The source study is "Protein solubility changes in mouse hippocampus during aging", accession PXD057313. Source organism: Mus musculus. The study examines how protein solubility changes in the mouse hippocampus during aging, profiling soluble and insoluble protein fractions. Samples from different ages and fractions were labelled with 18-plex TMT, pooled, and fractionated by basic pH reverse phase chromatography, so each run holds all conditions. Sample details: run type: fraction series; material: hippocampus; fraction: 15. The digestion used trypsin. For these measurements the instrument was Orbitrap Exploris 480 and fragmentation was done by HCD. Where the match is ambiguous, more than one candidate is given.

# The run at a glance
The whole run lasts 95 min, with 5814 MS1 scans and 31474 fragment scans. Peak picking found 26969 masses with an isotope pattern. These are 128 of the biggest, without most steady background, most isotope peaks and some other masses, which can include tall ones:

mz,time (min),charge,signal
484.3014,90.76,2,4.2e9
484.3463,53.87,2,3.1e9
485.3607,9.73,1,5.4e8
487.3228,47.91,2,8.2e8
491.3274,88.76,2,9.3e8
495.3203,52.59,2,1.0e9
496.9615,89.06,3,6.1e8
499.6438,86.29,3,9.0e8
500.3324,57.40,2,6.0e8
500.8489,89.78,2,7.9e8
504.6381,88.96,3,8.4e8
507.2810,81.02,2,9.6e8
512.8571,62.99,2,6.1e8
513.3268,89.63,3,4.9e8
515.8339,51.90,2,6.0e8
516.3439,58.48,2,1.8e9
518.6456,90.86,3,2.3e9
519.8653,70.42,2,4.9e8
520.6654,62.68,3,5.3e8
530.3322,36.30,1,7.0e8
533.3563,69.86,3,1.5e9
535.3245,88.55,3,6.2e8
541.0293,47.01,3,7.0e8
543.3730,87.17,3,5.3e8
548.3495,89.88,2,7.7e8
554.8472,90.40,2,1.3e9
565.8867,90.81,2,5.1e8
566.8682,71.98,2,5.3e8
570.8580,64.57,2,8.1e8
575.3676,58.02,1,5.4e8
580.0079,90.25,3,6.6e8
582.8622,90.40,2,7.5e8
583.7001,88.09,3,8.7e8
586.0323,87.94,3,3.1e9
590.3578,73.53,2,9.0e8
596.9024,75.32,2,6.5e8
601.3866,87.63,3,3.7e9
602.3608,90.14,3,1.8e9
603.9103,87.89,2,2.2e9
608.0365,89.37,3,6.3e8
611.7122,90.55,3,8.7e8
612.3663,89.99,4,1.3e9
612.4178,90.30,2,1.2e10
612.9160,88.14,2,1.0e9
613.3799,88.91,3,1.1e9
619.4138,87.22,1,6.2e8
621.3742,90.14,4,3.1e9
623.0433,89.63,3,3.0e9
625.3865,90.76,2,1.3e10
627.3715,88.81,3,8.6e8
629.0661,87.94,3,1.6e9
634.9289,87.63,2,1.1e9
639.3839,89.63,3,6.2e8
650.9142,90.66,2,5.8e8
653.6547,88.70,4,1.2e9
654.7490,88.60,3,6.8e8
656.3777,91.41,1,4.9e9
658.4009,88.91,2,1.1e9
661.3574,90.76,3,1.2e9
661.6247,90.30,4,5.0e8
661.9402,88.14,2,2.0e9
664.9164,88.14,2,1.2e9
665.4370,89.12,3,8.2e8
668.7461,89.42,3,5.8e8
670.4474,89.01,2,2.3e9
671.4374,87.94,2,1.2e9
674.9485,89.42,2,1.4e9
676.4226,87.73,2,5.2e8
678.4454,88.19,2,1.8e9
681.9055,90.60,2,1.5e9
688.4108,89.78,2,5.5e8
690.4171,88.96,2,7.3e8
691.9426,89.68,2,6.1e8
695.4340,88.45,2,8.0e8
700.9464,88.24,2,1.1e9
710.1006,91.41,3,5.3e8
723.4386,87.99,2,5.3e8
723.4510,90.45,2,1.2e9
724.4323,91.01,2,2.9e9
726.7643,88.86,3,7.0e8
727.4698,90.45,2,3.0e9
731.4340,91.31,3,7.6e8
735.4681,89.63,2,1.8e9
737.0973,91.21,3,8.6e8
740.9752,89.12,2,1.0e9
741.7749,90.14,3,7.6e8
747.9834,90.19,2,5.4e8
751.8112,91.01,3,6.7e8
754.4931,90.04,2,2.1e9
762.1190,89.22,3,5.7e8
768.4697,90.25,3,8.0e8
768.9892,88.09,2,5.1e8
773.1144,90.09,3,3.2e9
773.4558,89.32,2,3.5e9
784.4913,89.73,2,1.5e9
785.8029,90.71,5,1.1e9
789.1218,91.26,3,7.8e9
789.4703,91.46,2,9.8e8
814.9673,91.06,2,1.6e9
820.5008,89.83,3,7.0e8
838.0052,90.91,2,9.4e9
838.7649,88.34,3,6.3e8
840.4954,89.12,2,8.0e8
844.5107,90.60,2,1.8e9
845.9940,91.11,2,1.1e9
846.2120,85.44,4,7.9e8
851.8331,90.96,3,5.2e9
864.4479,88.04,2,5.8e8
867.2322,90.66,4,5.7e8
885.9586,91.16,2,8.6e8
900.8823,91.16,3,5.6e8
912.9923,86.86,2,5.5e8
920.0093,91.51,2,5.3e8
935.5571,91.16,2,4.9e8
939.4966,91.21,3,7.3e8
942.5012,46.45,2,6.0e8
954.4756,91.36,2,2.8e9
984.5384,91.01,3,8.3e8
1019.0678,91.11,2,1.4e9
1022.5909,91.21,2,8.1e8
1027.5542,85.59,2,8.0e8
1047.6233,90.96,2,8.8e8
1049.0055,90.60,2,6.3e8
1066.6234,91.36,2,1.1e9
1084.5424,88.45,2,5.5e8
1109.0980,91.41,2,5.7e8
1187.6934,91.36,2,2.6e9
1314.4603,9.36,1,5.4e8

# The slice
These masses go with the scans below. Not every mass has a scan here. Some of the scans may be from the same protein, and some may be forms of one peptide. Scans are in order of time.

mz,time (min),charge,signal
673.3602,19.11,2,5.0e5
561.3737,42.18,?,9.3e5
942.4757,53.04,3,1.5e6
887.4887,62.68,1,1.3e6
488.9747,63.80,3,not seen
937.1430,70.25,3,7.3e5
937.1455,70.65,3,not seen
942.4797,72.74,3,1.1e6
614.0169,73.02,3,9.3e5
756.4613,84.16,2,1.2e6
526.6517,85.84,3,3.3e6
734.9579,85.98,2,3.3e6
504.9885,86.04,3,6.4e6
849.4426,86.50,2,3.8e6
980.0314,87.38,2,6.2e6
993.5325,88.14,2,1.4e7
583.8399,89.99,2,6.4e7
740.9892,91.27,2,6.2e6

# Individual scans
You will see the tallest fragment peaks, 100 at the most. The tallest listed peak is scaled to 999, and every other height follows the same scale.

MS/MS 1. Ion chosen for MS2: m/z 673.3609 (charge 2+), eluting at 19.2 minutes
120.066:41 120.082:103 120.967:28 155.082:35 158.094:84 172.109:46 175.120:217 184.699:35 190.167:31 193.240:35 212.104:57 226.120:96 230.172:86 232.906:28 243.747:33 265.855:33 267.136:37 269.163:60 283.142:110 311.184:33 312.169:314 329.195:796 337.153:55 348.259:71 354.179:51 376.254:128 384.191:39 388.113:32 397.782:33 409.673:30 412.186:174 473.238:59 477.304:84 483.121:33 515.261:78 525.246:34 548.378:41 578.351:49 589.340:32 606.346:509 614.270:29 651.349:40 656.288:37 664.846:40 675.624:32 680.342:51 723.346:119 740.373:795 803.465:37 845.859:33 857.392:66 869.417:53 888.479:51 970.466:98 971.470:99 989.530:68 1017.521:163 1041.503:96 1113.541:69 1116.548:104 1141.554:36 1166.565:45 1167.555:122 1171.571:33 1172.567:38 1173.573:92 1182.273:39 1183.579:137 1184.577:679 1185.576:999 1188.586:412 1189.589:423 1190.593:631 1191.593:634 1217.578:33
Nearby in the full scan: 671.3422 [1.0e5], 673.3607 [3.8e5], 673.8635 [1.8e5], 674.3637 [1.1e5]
ID: (+304.21)-ATEPQGEPGR (0.99)
From: Rab11 family-interacting protein 5 (Rab11fip5, Q6ZQ33)
Peak labels: 329.195 is y3, 740.373 is y7, 606.346 is b3, 312.169 is y3-NH3, 175.120 is y1, 412.186 is internal EPQG, 1017.521 is b7, 376.254 is b1, 723.346 is y7-NH3, 283.142 is internal PQG, 971.470 is y9 isotope, 970.466 is y9, 158.094 is y1-NH3, 477.304 is b2, 515.261 is y5, 348.259 is a1, 989.530 is a7, 869.417 is y8, 888.479 is b6, 578.351 is a3, 664.846 is precursor-NH3++, 311.184 is y3-H2O

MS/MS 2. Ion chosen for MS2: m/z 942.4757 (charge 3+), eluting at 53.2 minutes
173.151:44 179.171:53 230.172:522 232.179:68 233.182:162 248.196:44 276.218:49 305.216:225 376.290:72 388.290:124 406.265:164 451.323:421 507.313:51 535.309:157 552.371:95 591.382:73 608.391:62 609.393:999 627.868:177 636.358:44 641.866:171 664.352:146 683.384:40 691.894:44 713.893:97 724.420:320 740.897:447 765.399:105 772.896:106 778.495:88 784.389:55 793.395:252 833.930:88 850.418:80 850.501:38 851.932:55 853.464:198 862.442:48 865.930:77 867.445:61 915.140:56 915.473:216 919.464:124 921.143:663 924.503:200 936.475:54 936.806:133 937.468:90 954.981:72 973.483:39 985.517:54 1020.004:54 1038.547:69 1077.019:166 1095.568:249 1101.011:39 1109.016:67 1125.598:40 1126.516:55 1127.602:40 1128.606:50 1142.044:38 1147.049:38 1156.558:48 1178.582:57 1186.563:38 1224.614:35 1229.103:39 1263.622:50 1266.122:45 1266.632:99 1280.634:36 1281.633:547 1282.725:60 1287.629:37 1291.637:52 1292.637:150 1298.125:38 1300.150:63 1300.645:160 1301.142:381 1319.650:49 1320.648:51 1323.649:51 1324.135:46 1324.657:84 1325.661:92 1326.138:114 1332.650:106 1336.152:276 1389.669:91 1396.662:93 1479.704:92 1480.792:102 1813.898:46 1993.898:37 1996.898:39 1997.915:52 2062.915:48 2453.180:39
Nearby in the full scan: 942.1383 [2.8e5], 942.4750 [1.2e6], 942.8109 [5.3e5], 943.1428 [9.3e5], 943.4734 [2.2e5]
ID: (+304.21)-TEEEGK(+304.21)M(+15.99)DGEGNAEDGTK(+304.21) (0.99)
From: Sodium channel regulatory subunit beta-2 (Scn2b, Q56A07)
Peak labels: 609.393 is y3, 921.143 is precursor-CH4SO+++, 1281.633 is y10, 451.323 is y1, 724.420 is y4, 793.395 is b4, 1095.568 is y8, 305.216 is whole tag, 924.503 is y6, 853.464 is y5, 641.866 is b6++, 406.265 is b1, 535.309 is b2, 664.352 is b3, 936.806 is precursor-NH3+++, 772.896 is b8++, 765.399 is a4, 1480.792 is b8-CH4SO, 552.371 is y2, 1396.662 is y11, 1479.704 is y12-CH4SO, 850.418 is b5, 865.930 is b10++, 591.382 is y3-H2O, 1038.547 is y7, 1109.016 is b15++, 1282.725 is b6, 936.475 is precursor-H2O+++, 507.313 is a2, 1263.622 is y10-H2O, 636.358 is a3, 1224.614 is y9

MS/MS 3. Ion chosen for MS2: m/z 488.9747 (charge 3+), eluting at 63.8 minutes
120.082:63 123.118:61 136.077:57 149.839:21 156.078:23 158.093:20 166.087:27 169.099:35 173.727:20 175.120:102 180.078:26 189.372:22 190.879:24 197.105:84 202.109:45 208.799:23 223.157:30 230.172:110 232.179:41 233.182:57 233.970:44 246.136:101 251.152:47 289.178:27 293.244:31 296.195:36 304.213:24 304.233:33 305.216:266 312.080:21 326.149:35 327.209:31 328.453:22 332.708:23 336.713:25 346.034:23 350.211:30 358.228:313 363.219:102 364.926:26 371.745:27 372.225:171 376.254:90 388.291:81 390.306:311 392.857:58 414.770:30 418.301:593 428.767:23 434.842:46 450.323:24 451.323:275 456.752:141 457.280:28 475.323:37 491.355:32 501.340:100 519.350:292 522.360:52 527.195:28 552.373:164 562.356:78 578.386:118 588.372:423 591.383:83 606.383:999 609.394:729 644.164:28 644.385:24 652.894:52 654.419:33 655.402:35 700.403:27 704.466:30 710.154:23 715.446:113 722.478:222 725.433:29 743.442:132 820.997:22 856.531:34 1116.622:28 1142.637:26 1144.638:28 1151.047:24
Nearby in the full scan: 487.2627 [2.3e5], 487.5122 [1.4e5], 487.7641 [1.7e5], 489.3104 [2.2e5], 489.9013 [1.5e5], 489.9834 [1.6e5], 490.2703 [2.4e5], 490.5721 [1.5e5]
ID: (+304.21)-LTSHLGTK(+304.21) (0.99)
From: Adenomatous polyposis coli protein (Apc, Q61315)
Peak labels: 606.383 is b3, 609.394 is y3, 418.301 is b1, 588.372 is b3-H2O, 390.306 is a1, 519.350 is b2, 451.323 is y1, 305.216 is whole tag, 722.478 is y4, 372.225 is b4++, 552.373 is y2, 743.442 is b4, 578.386 is a3, 715.446 is a4, 363.219 is b4-H2O++, 501.340 is b2-H2O, 591.383 is y3-H2O, 251.152 is internal HL, 296.195 is y3-H2O++, 326.149 is internal TSH, 856.531 is b5, 491.355 is a2, 223.157 is internal HL-CO, 704.466 is y4-H2O, 725.433 is b4-H2O, 457.280 is b6++, 428.767 is b5++

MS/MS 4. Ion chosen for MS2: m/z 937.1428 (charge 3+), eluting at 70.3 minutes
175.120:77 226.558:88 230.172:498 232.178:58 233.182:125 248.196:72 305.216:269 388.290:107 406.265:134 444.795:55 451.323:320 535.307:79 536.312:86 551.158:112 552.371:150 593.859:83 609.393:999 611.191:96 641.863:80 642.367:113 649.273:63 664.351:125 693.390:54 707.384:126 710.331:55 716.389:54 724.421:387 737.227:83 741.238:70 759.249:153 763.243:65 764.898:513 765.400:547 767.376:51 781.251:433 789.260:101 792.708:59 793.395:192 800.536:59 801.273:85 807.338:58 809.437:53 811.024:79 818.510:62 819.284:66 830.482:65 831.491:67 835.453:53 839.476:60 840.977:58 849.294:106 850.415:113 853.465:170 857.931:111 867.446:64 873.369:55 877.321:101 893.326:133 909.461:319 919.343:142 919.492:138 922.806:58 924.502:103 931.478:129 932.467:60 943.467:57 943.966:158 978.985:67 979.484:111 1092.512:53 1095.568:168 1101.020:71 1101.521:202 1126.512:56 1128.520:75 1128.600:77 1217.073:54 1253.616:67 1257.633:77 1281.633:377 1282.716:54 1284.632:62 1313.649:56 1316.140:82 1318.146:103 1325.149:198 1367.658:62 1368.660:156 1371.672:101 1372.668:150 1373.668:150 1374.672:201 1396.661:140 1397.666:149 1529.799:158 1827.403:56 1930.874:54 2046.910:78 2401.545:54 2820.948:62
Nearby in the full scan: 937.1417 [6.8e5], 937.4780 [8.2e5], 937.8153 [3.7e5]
Relative to scan 2, the neutral mass is about 16.00 Da lighter. Shared peaks include that scan's y2, y3, y4, y5, y6, y8, y10 and y11. Shifted by that mass, divided by the ion's charge: scan 2's b8++ to 764.898, b10++ to 857.931, b15++ to 1101.020.
ID: (+304.21)-TEEEGK(+304.21)MDGEGNAEDGTK(+304.21) (0.99)
From: Sodium channel regulatory subunit beta-2 (Scn2b, Q56A07)
Peak labels: 609.393 is y3, 765.400 is a4, 764.898 is b8++, 724.421 is y4, 1281.633 is y10, 451.323 is y1, 305.216 is whole tag, 793.395 is b4, 853.465 is y5, 1095.568 is y8, 552.371 is y2, 1397.666 is y11 isotope, 1396.661 is y11, 406.265 is b1, 707.384 is b7++, 664.351 is b3, 850.415 is b5, 642.367 is b6++ isotope, 979.484 is b13++ isotope, 857.931 is b10++, 924.502 is y6, 641.863 is b6++, 535.307 is b2, 1101.020 is b15++, 978.985 is b13++, 943.467 is b12++, 1282.716 is b6, 835.453 is y5-H2O, 1092.512 is b15-NH3++

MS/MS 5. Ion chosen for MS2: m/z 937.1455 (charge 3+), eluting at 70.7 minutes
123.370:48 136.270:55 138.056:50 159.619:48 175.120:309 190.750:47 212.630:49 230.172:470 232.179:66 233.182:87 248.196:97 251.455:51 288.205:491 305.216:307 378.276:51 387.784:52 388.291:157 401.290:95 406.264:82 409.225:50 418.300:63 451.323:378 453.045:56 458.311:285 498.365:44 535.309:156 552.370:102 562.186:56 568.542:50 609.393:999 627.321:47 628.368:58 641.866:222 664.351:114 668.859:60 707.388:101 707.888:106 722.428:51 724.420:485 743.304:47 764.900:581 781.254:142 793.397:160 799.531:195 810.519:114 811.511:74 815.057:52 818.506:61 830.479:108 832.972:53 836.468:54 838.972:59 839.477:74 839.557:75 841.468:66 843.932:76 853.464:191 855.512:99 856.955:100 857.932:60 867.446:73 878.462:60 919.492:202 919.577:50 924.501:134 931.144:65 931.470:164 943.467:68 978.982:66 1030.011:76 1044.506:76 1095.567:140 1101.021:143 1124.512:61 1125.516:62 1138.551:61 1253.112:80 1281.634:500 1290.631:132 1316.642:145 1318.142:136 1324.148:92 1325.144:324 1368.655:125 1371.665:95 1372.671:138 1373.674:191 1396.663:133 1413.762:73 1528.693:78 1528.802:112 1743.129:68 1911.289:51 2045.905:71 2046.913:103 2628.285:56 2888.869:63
Same precursor as scan 4 and at about the same time. Recurring here: scan 4's y2, y3, y4, y5, y6, y8, y10 and y11.
ID: (+304.21)-TEEEGK(+304.21)MDGEGNAEDGTK(+304.21) (0.99)
From: Sodium channel regulatory subunit beta-2 (Scn2b, Q56A07)
Peak labels: 609.393 is y3, 764.900 is b8++, 1281.634 is y10, 724.420 is y4, 451.323 is y1, 305.216 is whole tag, 641.866 is b6++, 853.464 is y5, 931.470 is precursor-NH3+++, 793.397 is b4, 535.309 is b2, 1101.021 is b15++, 1095.567 is y8, 924.501 is y6, 1396.663 is y11, 664.351 is b3, 1528.802 is b8, 707.888 is b7++ isotope, 552.370 is y2, 707.388 is b7++, 406.264 is b1, 1413.762 is b7, 943.467 is b12++, 978.982 is b13++, 931.144 is precursor-H2O+++, 857.932 is b10++

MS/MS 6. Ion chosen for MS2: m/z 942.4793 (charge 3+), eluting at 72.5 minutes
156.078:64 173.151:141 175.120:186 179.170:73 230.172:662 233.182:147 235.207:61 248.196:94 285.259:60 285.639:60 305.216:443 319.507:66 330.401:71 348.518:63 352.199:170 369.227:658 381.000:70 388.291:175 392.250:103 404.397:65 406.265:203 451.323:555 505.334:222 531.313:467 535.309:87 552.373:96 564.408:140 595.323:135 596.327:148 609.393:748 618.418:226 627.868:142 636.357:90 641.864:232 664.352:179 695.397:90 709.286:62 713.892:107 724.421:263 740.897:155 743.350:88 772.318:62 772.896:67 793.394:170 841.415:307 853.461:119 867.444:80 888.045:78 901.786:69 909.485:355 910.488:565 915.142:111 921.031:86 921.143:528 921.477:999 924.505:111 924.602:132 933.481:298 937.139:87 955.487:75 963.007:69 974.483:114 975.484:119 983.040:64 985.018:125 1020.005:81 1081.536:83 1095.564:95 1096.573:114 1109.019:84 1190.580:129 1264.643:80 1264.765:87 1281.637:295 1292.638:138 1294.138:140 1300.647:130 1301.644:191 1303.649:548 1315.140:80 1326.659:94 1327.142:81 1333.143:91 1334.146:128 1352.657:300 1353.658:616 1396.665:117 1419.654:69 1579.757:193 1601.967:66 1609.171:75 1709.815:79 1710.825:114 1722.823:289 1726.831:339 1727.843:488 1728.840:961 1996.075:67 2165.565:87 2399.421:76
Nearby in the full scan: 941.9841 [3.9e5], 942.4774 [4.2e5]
Same precursor as scan 2, but 19 min later. Recurring here: scan 2's y2, y3, y4, y5, y6, y8, y10 and y11.
ID: (+304.21)-TEEEGK(+304.21)M(+15.99)DGEGNAEDGTK(+304.21) (0.99)
From: Sodium channel regulatory subunit beta-2 (Scn2b, Q56A07)
Peak labels: 921.477 is precursor-CH4SO+++ isotope, 609.393 is y3, 451.323 is y1, 921.143 is precursor-CH4SO+++, 305.216 is whole tag, 1281.637 is y10, 724.421 is y4, 641.864 is b6++, 406.265 is b1, 664.352 is b3, 793.394 is b4, 853.461 is y5, 1396.665 is y11, 1096.573 is y8 isotope, 924.505 is y6, 552.373 is y2, 1095.564 is y8, 636.357 is a3, 535.309 is b2, 1109.019 is b15++, 1081.536 is y15++, 772.896 is b8++

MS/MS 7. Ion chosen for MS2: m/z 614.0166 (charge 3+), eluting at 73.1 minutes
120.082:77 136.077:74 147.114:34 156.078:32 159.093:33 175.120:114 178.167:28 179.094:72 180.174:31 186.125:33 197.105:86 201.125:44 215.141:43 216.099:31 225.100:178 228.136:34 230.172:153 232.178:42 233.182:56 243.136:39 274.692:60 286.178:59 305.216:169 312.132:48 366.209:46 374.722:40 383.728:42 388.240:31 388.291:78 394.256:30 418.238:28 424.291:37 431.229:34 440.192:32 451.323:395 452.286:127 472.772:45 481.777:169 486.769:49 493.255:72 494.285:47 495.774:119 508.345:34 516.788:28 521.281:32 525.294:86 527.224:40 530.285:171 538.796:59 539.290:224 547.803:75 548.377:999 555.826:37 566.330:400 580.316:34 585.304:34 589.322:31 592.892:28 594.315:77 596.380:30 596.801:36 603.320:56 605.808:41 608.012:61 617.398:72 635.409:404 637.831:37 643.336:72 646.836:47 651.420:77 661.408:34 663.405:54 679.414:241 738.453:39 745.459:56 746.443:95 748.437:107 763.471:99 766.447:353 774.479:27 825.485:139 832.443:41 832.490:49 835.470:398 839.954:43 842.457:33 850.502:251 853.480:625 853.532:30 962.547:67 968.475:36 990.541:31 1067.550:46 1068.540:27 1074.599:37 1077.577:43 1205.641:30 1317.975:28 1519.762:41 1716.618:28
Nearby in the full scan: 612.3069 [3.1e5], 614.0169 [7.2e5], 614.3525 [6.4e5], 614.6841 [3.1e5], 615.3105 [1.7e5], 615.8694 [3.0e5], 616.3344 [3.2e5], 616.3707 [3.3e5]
ID: (+304.21)-FNLSSHSQSPK(+304.21) (0.99)
From: Anaphase-promoting complex subunit 1 (Anapc1, P53995)
Peak labels: 548.377 is y2, 853.480 is b5, 635.409 is y3, 566.330 is b2, 835.470 is b5-H2O, 451.323 is y1, 766.447 is b4, 850.502 is y5, 679.414 is b3, 539.290 is b7++, 225.100 is internal SH, 530.285 is b7-H2O++, 305.216 is whole tag, 825.485 is a5, 452.286 is b1, 495.774 is b6++, 748.437 is b4-H2O, 763.471 is y4, 746.443 is y4-NH3, 197.105 is internal SH-CO, 120.082 is imm F, 651.420 is a3, 594.315 is b8-H2O++, 617.398 is y3-H2O, 962.547 is a6, 608.012 is precursor-H2O+++, 274.692 is y2++, 603.320 is b8++, 745.459 is y4-H2O, 832.490 is y5-H2O, 486.769 is b6-H2O++, 312.132 is internal SSH, 646.836 is b9++, 494.285 is y6++, 201.125 is internal LS, 1077.577 is b7, 738.453 is a4, 424.291 is a1, 637.831 is b9-H2O++, 1074.599 is y7, 661.408 is b3-H2O, 228.136 is internal NL, 440.192 is internal SHSQ, 990.541 is b6, 216.099 is internal SQ, 1205.641 is b8

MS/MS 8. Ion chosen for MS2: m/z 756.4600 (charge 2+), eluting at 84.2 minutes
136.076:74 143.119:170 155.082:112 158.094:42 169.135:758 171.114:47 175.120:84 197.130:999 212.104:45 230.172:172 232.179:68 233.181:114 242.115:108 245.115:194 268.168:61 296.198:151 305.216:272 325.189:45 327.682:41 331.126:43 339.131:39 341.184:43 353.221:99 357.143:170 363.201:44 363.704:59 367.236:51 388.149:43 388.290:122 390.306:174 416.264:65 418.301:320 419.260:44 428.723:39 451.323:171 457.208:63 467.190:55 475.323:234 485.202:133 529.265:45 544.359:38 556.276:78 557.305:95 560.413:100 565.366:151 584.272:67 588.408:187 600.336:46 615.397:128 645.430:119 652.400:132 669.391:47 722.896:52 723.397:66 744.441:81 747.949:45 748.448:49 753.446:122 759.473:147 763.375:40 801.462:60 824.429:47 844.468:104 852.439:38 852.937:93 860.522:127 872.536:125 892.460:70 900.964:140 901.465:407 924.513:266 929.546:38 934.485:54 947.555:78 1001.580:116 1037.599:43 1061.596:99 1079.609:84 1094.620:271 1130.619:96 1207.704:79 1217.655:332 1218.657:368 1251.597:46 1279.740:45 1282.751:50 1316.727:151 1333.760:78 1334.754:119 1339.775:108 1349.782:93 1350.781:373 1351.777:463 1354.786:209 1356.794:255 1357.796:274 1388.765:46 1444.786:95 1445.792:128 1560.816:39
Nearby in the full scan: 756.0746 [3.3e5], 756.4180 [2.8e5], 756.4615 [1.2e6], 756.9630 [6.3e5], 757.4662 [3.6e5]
ID: (+304.21)-LGLGNTSNK(+304.21) (0.99)
From: HECT-type E3 ubiquitin transferase (Herc1, E9PZP8)
Peak labels: 418.301 is b1, 305.216 is whole tag, 1094.620 is y8, 924.513 is y6, 475.323 is b2, 588.408 is b3, 390.306 is a1, 451.323 is y1, 565.366 is y2, 759.473 is b5, 652.400 is y3, 860.522 is b6, 753.446 is y4, 645.430 is b4, 560.413 is a3, 1061.596 is b8, 947.555 is b7, 748.448 is precursor-NH3++ isotope, 747.949 is precursor-NH3++, 1037.599 is y7, 929.546 is b7-H2O

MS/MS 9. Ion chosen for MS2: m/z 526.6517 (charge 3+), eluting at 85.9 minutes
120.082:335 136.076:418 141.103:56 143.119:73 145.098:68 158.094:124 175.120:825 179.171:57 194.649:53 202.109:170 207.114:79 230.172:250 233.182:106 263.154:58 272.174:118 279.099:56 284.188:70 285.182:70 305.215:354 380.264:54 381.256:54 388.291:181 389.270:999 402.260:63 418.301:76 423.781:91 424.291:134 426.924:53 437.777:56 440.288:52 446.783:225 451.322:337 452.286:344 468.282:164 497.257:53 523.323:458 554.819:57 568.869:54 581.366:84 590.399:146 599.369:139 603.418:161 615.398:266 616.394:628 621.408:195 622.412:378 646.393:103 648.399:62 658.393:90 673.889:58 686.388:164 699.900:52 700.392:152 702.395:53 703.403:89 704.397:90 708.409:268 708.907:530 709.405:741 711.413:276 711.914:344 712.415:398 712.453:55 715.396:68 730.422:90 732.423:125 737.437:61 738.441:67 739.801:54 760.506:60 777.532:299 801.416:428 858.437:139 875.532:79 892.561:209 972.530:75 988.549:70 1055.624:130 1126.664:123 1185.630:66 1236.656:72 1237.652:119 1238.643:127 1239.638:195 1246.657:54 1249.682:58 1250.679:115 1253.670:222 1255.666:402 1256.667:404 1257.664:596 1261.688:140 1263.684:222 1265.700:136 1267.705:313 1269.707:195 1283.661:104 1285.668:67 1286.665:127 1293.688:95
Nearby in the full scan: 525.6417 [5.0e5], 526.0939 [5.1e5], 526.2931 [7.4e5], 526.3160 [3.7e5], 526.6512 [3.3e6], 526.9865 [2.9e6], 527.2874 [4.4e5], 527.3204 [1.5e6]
ID: (+304.21)-FAYDGLK(+304.21)R (0.99)
From: NADH-ubiquinone oxidoreductase 75 kDa subunit, mitochondrial (Ndufs1, Q91VD9)
Peak labels: 389.270 is y4++, 175.120 is y1, 523.323 is b2, 801.416 is b4, 136.076 is imm Y, 305.215 is whole tag, 452.286 is b1, 120.082 is imm F, 777.532 is y4, 446.783 is y5++, 892.561 is y5, 686.388 is b3, 603.418 is internal GLK(+304.21), 590.399 is y2-NH3, 858.437 is b5, 424.291 is a1, 1055.624 is y6, 158.094 is y1-NH3, 1126.664 is y7, 658.393 is a3, 875.532 is y5-NH3, 760.506 is y4-NH3, 437.777 is y5-H2O++

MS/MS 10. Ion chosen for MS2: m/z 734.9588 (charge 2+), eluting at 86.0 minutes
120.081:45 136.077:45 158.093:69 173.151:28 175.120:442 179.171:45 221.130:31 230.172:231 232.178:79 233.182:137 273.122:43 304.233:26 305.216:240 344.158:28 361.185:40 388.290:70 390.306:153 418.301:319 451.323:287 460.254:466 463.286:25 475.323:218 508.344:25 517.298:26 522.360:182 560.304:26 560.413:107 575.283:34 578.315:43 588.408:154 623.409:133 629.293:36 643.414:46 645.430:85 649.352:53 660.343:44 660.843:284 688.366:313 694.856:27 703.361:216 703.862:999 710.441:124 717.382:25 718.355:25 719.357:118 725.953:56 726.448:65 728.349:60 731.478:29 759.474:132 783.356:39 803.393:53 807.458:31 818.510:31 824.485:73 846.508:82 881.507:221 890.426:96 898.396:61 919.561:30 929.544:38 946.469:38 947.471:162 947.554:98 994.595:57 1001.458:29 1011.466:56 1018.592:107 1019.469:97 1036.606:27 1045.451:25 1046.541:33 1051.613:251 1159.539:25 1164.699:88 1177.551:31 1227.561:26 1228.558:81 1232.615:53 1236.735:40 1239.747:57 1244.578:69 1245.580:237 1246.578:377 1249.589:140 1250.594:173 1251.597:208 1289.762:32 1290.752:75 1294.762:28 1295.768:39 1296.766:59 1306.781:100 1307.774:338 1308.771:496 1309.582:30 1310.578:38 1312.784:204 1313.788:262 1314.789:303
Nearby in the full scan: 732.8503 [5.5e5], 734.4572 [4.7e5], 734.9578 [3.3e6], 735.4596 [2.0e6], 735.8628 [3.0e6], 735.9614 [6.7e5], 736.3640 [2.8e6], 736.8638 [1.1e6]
ID: (+304.21)-LGLGNSTAK(+304.21) (0.99)
From: HECT-type E3 ubiquitin transferase (Herc1, E9PZP8)
Peak labels: 418.301 is b1, 451.323 is y1, 1051.613 is y8, 305.216 is whole tag, 881.507 is y6, 475.323 is b2, 522.360 is y2, 588.408 is b3, 390.306 is a1, 623.409 is y3, 759.474 is b5, 710.441 is y4, 560.413 is a3, 1018.592 is b8, 947.554 is b7, 645.430 is b4, 846.508 is b6, 824.485 is y5, 726.448 is precursor-NH3++, 994.595 is y7, 725.953 is precursor-H2O++, 929.544 is b7-H2O, 807.458 is y5-NH3, 818.510 is a6, 919.561 is a7, 731.478 is a5
Another precursor seems to contribute: (+304.21)-M(+15.99)ESDLDVADR, 2+, precursor 735.86. Ions: 175.120 is y1, 361.185 is y3, 460.254 is y4, 575.283 is y5, 688.366 is y6, 783.356 is b4, 803.393 is y7, 890.426 is y8, 1011.466 is b6, 1019.469 is y9

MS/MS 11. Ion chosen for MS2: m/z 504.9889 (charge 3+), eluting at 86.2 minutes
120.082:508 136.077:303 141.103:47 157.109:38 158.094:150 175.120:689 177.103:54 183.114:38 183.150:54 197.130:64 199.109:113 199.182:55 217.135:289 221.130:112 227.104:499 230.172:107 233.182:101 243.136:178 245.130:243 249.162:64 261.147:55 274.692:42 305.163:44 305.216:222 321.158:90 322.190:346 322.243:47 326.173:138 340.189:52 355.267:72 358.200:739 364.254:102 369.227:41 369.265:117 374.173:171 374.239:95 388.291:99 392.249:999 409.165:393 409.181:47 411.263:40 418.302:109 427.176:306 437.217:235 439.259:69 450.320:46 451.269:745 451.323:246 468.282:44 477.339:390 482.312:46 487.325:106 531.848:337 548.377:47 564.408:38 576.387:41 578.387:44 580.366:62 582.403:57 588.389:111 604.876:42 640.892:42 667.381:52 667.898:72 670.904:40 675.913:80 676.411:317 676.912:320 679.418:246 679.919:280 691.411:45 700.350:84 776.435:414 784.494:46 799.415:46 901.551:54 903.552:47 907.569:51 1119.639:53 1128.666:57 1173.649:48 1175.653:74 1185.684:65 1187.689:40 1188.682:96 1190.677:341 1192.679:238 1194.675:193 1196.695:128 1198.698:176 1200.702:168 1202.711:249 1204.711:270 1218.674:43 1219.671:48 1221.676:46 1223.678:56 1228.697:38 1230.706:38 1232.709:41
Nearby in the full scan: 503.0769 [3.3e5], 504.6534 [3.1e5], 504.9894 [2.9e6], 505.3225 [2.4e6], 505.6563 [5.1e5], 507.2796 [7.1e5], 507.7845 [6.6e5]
ID: (+304.21)-K(+304.21)PLDLYR (0.95)
From: AT-rich interactive domain-containing protein 1A (Arid1a, A2BH40)
Peak labels: 451.269 is y3, 175.120 is y1, 776.435 is y6, 531.848 is b4++, 136.077 is imm Y, 305.216 is whole tag, 158.094 is y1-NH3, 369.265 is b1++, 588.389 is b5++, 321.158 is y2-NH3, 157.109 is y1-H2O

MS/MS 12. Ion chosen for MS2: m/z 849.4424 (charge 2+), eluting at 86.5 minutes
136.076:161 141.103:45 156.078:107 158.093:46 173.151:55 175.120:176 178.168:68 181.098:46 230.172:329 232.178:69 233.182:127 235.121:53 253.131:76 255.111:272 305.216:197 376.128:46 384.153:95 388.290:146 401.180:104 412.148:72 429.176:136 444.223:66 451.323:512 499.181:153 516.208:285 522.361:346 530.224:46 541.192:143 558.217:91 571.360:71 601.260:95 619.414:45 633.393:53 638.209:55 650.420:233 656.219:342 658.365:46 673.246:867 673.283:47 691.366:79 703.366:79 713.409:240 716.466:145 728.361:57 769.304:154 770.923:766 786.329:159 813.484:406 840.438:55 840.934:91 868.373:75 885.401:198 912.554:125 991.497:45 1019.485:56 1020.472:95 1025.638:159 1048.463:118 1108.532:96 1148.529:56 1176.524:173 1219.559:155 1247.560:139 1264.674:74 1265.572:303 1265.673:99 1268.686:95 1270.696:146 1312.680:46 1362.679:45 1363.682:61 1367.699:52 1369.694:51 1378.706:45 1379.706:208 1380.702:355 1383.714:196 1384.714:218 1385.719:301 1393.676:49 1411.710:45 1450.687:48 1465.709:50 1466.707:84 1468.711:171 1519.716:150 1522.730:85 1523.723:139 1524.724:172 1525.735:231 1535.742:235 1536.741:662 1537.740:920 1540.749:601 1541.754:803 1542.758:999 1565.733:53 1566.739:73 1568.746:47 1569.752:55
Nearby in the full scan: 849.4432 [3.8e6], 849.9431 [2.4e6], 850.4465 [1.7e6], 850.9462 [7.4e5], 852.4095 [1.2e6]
ID: (+42.01)-DDREDLVYQAK(+304.21) (0.99)
From: 14-3-3 protein epsilon (Ywhae, P62259)
Peak labels: 673.246 is b5, 770.923 is y10++, 451.323 is y1, 813.484 is y4, 522.361 is y2, 656.219 is b5-NH3, 516.208 is internal DRED, 713.409 is y9++, 650.420 is y3, 885.401 is b7, 305.216 is whole tag, 1176.524 is b9, 136.076 is imm Y, 1025.638 is y6, 786.329 is b6, 1219.559 is a10, 769.304 is b6-NH3, 541.192 is b4-NH3, 1247.560 is b10, 429.176 is b3, 912.554 is y5, 1048.463 is b8, 401.180 is a3, 1020.472 is a8, 840.934 is precursor-NH3++, 558.217 is b4, 868.373 is b7-NH3, 412.148 is b3-NH3, 1148.529 is a9, 840.438 is precursor-H2O++, 633.393 is y3-NH3, 530.224 is a4

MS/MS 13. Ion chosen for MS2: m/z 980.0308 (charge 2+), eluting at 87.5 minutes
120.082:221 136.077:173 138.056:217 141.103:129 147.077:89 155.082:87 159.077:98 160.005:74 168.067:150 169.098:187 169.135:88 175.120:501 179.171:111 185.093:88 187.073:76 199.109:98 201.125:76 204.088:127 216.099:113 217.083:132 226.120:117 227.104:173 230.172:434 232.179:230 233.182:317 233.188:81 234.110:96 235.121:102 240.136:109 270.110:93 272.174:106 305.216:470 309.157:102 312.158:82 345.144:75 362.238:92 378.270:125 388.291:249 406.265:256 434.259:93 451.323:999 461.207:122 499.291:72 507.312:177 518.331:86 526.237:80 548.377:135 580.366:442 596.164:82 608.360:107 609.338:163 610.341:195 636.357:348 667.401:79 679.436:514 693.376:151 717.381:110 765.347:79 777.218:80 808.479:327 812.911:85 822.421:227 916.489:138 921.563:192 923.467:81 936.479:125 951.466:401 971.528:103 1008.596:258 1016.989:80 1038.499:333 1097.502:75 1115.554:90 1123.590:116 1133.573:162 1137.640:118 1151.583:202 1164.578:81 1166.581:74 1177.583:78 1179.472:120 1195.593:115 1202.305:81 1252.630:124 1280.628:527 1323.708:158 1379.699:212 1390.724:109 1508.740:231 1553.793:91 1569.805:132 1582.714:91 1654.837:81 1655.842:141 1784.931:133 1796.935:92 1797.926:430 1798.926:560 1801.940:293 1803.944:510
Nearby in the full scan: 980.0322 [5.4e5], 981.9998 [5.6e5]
ID: (+304.21)-TTEGEESLEVEK(+304.21) (0.99)
From: Paralemmin-3 (Palm3, A2TJV2)
Peak labels: 451.323 is y1, 1280.628 is b9, 679.436 is y3, 305.216 is whole tag, 580.366 is y2, 951.466 is b6, 636.357 is b3, 1038.499 is b7, 808.479 is y4, 1008.596 is y6, 406.265 is b1, 1508.740 is b11, 822.421 is b5, 1379.699 is b10, 1151.583 is b8, 921.563 is y5, 507.312 is b2, 1133.573 is b8-H2O, 1323.708 is y9, 693.376 is b4, 378.270 is a1, 1252.630 is a9, 1137.640 is y7, 1123.590 is a8, 608.360 is a3, 1553.793 is y11, 923.467 is a6

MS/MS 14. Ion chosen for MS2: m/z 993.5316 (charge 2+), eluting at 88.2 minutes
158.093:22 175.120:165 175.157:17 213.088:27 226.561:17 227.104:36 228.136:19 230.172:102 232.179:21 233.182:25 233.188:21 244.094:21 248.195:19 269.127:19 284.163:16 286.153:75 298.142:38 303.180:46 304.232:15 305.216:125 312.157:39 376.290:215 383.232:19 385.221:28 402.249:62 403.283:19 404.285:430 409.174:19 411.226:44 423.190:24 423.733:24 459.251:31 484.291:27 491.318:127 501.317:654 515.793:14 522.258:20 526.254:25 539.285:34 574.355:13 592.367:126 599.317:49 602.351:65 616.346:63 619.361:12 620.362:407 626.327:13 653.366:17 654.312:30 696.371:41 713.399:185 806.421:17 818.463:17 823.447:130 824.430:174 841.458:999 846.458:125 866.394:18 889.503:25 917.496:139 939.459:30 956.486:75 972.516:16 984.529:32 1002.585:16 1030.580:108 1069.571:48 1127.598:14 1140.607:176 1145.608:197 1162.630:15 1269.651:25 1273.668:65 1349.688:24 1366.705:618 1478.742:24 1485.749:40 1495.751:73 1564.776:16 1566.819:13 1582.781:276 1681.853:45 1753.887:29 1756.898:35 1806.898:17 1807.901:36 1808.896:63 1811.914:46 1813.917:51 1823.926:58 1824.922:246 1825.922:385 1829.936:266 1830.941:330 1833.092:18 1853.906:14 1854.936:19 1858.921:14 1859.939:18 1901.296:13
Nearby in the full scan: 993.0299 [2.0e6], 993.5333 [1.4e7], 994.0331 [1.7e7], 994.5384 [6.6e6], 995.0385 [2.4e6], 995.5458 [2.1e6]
ID: (+304.21)-VSEPEAIDQPDVVQR (0.99)
From: Brefeldin A-inhibited guanine nucleotide-exchange protein 3 (Arfgef3, Q3UGY8)
Peak labels: 841.458 is y7, 501.317 is y4, 1366.705 is y12, 404.285 is b1, 620.362 is b3, 1582.781 is y14, 376.290 is a1, 1145.608 is b8, 713.399 is y6, 1140.607 is y10, 824.430 is y7-NH3, 175.120 is y1, 917.496 is b6, 823.447 is y7-H2O, 491.318 is b2, 592.367 is a3, 305.216 is whole tag, 846.458 is b5, 1030.580 is b7, 286.153 is y2-NH3, 956.486 is y8, 1495.751 is y13, 602.351 is b3-H2O, 1273.668 is b9, 616.346 is y5, 402.249 is y3, 599.317 is y5-NH3, 1069.571 is y9, 303.180 is y2, 411.226 is internal PEAI, 696.371 is y6-NH3, 1485.749 is b11, 312.157 is internal PDV, 298.142 is internal PEA, 227.104 is internal EP, 539.285 is internal PDVVQ, 984.529 is precursor-H2O++, 939.459 is y8-NH3, 654.312 is internal PEAIDQ, 385.221 is y3-NH3, 484.291 is y4-NH3, 213.088 is internal PD, 526.254 is internal PEAID, 1269.651 is y11, 889.503 is a6, 1349.688 is y12-NH3, 158.093 is y1-NH3, 244.094 is internal DQ, 228.136 is internal VQ, 818.463 is a5, 1564.776 is y14-H2O, 1002.585 is a7, 1127.598 is b8-H2O, 1566.819 is b12-H2O, 626.327 is y11-H2O++

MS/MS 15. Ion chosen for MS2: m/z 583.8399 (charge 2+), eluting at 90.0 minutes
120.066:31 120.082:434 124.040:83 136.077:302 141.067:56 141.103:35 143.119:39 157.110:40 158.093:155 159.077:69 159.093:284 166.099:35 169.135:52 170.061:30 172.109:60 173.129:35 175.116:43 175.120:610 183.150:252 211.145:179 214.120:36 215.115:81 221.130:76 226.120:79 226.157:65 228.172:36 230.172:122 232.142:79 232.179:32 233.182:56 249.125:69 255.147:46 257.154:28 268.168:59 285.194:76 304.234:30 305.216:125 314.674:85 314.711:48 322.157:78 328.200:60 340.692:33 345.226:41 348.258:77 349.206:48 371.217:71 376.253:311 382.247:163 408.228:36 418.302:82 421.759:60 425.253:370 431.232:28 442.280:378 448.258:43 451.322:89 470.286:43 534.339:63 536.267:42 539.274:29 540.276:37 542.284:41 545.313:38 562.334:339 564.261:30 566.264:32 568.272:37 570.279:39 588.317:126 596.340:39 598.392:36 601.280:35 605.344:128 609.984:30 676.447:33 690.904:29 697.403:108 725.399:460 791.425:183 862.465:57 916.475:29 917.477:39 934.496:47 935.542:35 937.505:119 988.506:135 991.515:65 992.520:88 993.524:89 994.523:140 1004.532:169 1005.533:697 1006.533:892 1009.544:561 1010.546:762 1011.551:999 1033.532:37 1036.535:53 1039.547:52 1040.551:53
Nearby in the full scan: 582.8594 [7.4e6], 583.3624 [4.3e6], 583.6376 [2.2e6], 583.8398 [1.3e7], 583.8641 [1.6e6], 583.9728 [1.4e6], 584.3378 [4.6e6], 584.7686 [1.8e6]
ID: (+304.21)-AWYPLGR (0.99)
From: Dolichyl-diphosphooligosaccharide--protein glycosyltransferase subunit STT3A (Stt3a, P46978) (or a close relative)
Peak labels: 175.120 is y1, 725.399 is b3, 442.280 is y4, 425.253 is y4-NH3, 562.334 is b2, 376.253 is b1, 136.077 is imm Y, 159.093 is imm W, 791.425 is y6, 158.093 is y1-NH3, 605.344 is y5, 588.317 is y5-NH3, 305.216 is whole tag, 697.403 is a3, 215.115 is y2-NH3, 232.142 is y2, 348.258 is a1, 534.339 is a2, 328.200 is y3-NH3, 268.168 is internal PLG, 345.226 is y3, 157.110 is y1-H2O, 935.542 is b5, 431.232 is internal YPLG

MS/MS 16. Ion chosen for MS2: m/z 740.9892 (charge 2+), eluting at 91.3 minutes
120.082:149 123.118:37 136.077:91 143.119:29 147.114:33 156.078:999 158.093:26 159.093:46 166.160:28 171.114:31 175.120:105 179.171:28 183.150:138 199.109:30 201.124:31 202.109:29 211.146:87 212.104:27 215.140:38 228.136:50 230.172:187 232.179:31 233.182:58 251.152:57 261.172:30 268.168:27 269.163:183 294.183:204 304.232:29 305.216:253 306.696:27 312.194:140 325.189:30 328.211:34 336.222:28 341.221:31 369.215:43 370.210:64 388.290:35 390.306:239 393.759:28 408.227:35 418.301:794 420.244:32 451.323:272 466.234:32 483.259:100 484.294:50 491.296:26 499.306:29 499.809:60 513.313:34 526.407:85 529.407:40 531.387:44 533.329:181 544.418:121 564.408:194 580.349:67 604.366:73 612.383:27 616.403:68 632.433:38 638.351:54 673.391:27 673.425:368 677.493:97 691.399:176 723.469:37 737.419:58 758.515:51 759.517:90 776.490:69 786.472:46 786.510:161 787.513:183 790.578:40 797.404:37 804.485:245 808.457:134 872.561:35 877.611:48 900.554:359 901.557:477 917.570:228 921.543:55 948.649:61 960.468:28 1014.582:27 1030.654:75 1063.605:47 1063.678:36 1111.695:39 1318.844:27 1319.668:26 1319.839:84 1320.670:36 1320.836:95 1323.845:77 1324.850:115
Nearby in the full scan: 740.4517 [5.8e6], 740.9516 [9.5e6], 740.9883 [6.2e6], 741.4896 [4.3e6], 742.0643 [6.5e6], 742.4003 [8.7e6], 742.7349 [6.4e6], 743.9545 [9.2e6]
ID: (+304.21)-LDASLIIK(+304.21) (0.99)
From: Hyaluronan and proteoglycan link protein 2 (Hapln2, Q9ESM3)
Peak labels: 418.301 is b1, 451.323 is y1, 305.216 is whole tag, 804.485 is b5, 390.306 is a1, 917.570 is b6, 564.408 is y2, 533.329 is b2, 691.399 is b4, 677.493 is y3, 1030.654 is b7, 604.366 is b3, 776.490 is a5, 948.649 is y6, 877.611 is y5, 786.472 is b5-H2O, 790.578 is y4, 1063.678 is y7, 673.391 is b4-H2O

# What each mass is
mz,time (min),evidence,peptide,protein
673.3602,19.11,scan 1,(+304.21)-ATEPQGEPGR,Rab11fip5
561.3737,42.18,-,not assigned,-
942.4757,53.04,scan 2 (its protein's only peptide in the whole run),(+304.21)-TEEEGK(+304.21)M(+15.99)DGEGNAEDGTK(+304.21),Scn2b (rests on one peptide)
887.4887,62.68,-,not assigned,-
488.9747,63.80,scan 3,(+304.21)-LTSHLGTK(+304.21),Apc
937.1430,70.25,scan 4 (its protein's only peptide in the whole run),(+304.21)-TEEEGK(+304.21)MDGEGNAEDGTK(+304.21),Scn2b (rests on one peptide)
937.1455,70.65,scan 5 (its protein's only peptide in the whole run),(+304.21)-TEEEGK(+304.21)MDGEGNAEDGTK(+304.21),Scn2b (rests on one peptide)
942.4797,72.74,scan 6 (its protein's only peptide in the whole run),(+304.21)-TEEEGK(+304.21)M(+15.99)DGEGNAEDGTK(+304.21),Scn2b (rests on one peptide)
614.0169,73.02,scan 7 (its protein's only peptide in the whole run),(+304.21)-FNLSSHSQSPK(+304.21),Anapc1 (rests on one peptide)
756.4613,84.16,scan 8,(+304.21)-LGLGNTSNK(+304.21),Herc1
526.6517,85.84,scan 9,(+304.21)-FAYDGLK(+304.21)R,Ndufs1
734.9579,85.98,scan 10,(+304.21)-LGLGNSTAK(+304.21),Herc1
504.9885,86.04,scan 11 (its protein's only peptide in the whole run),(+304.21)-K(+304.21)PLDLYR,Arid1a (rests on one peptide)
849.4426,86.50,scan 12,(+42.01)-DDREDLVYQAK(+304.21),Ywhae
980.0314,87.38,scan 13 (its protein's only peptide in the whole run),(+304.21)-TTEGEESLEVEK(+304.21),Palm3 (rests on one peptide)
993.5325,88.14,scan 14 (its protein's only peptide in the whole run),(+304.21)-VSEPEAIDQPDVVQR,Arfgef3 (rests on one peptide)
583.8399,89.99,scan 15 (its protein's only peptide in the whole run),(+304.21)-AWYPLGR,Stt3a (or a close relative) (rests on one peptide)
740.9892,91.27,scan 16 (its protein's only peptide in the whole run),(+304.21)-LDASLIIK(+304.21),Hapln2 (rests on one peptide)

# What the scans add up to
- Scans 8 and 10: 2 peptides of HECT-type E3 ubiquitin transferase (Herc1, E9PZP8). These scans cover residues 4164-4172 and 4217-4225 of its 4859 residues.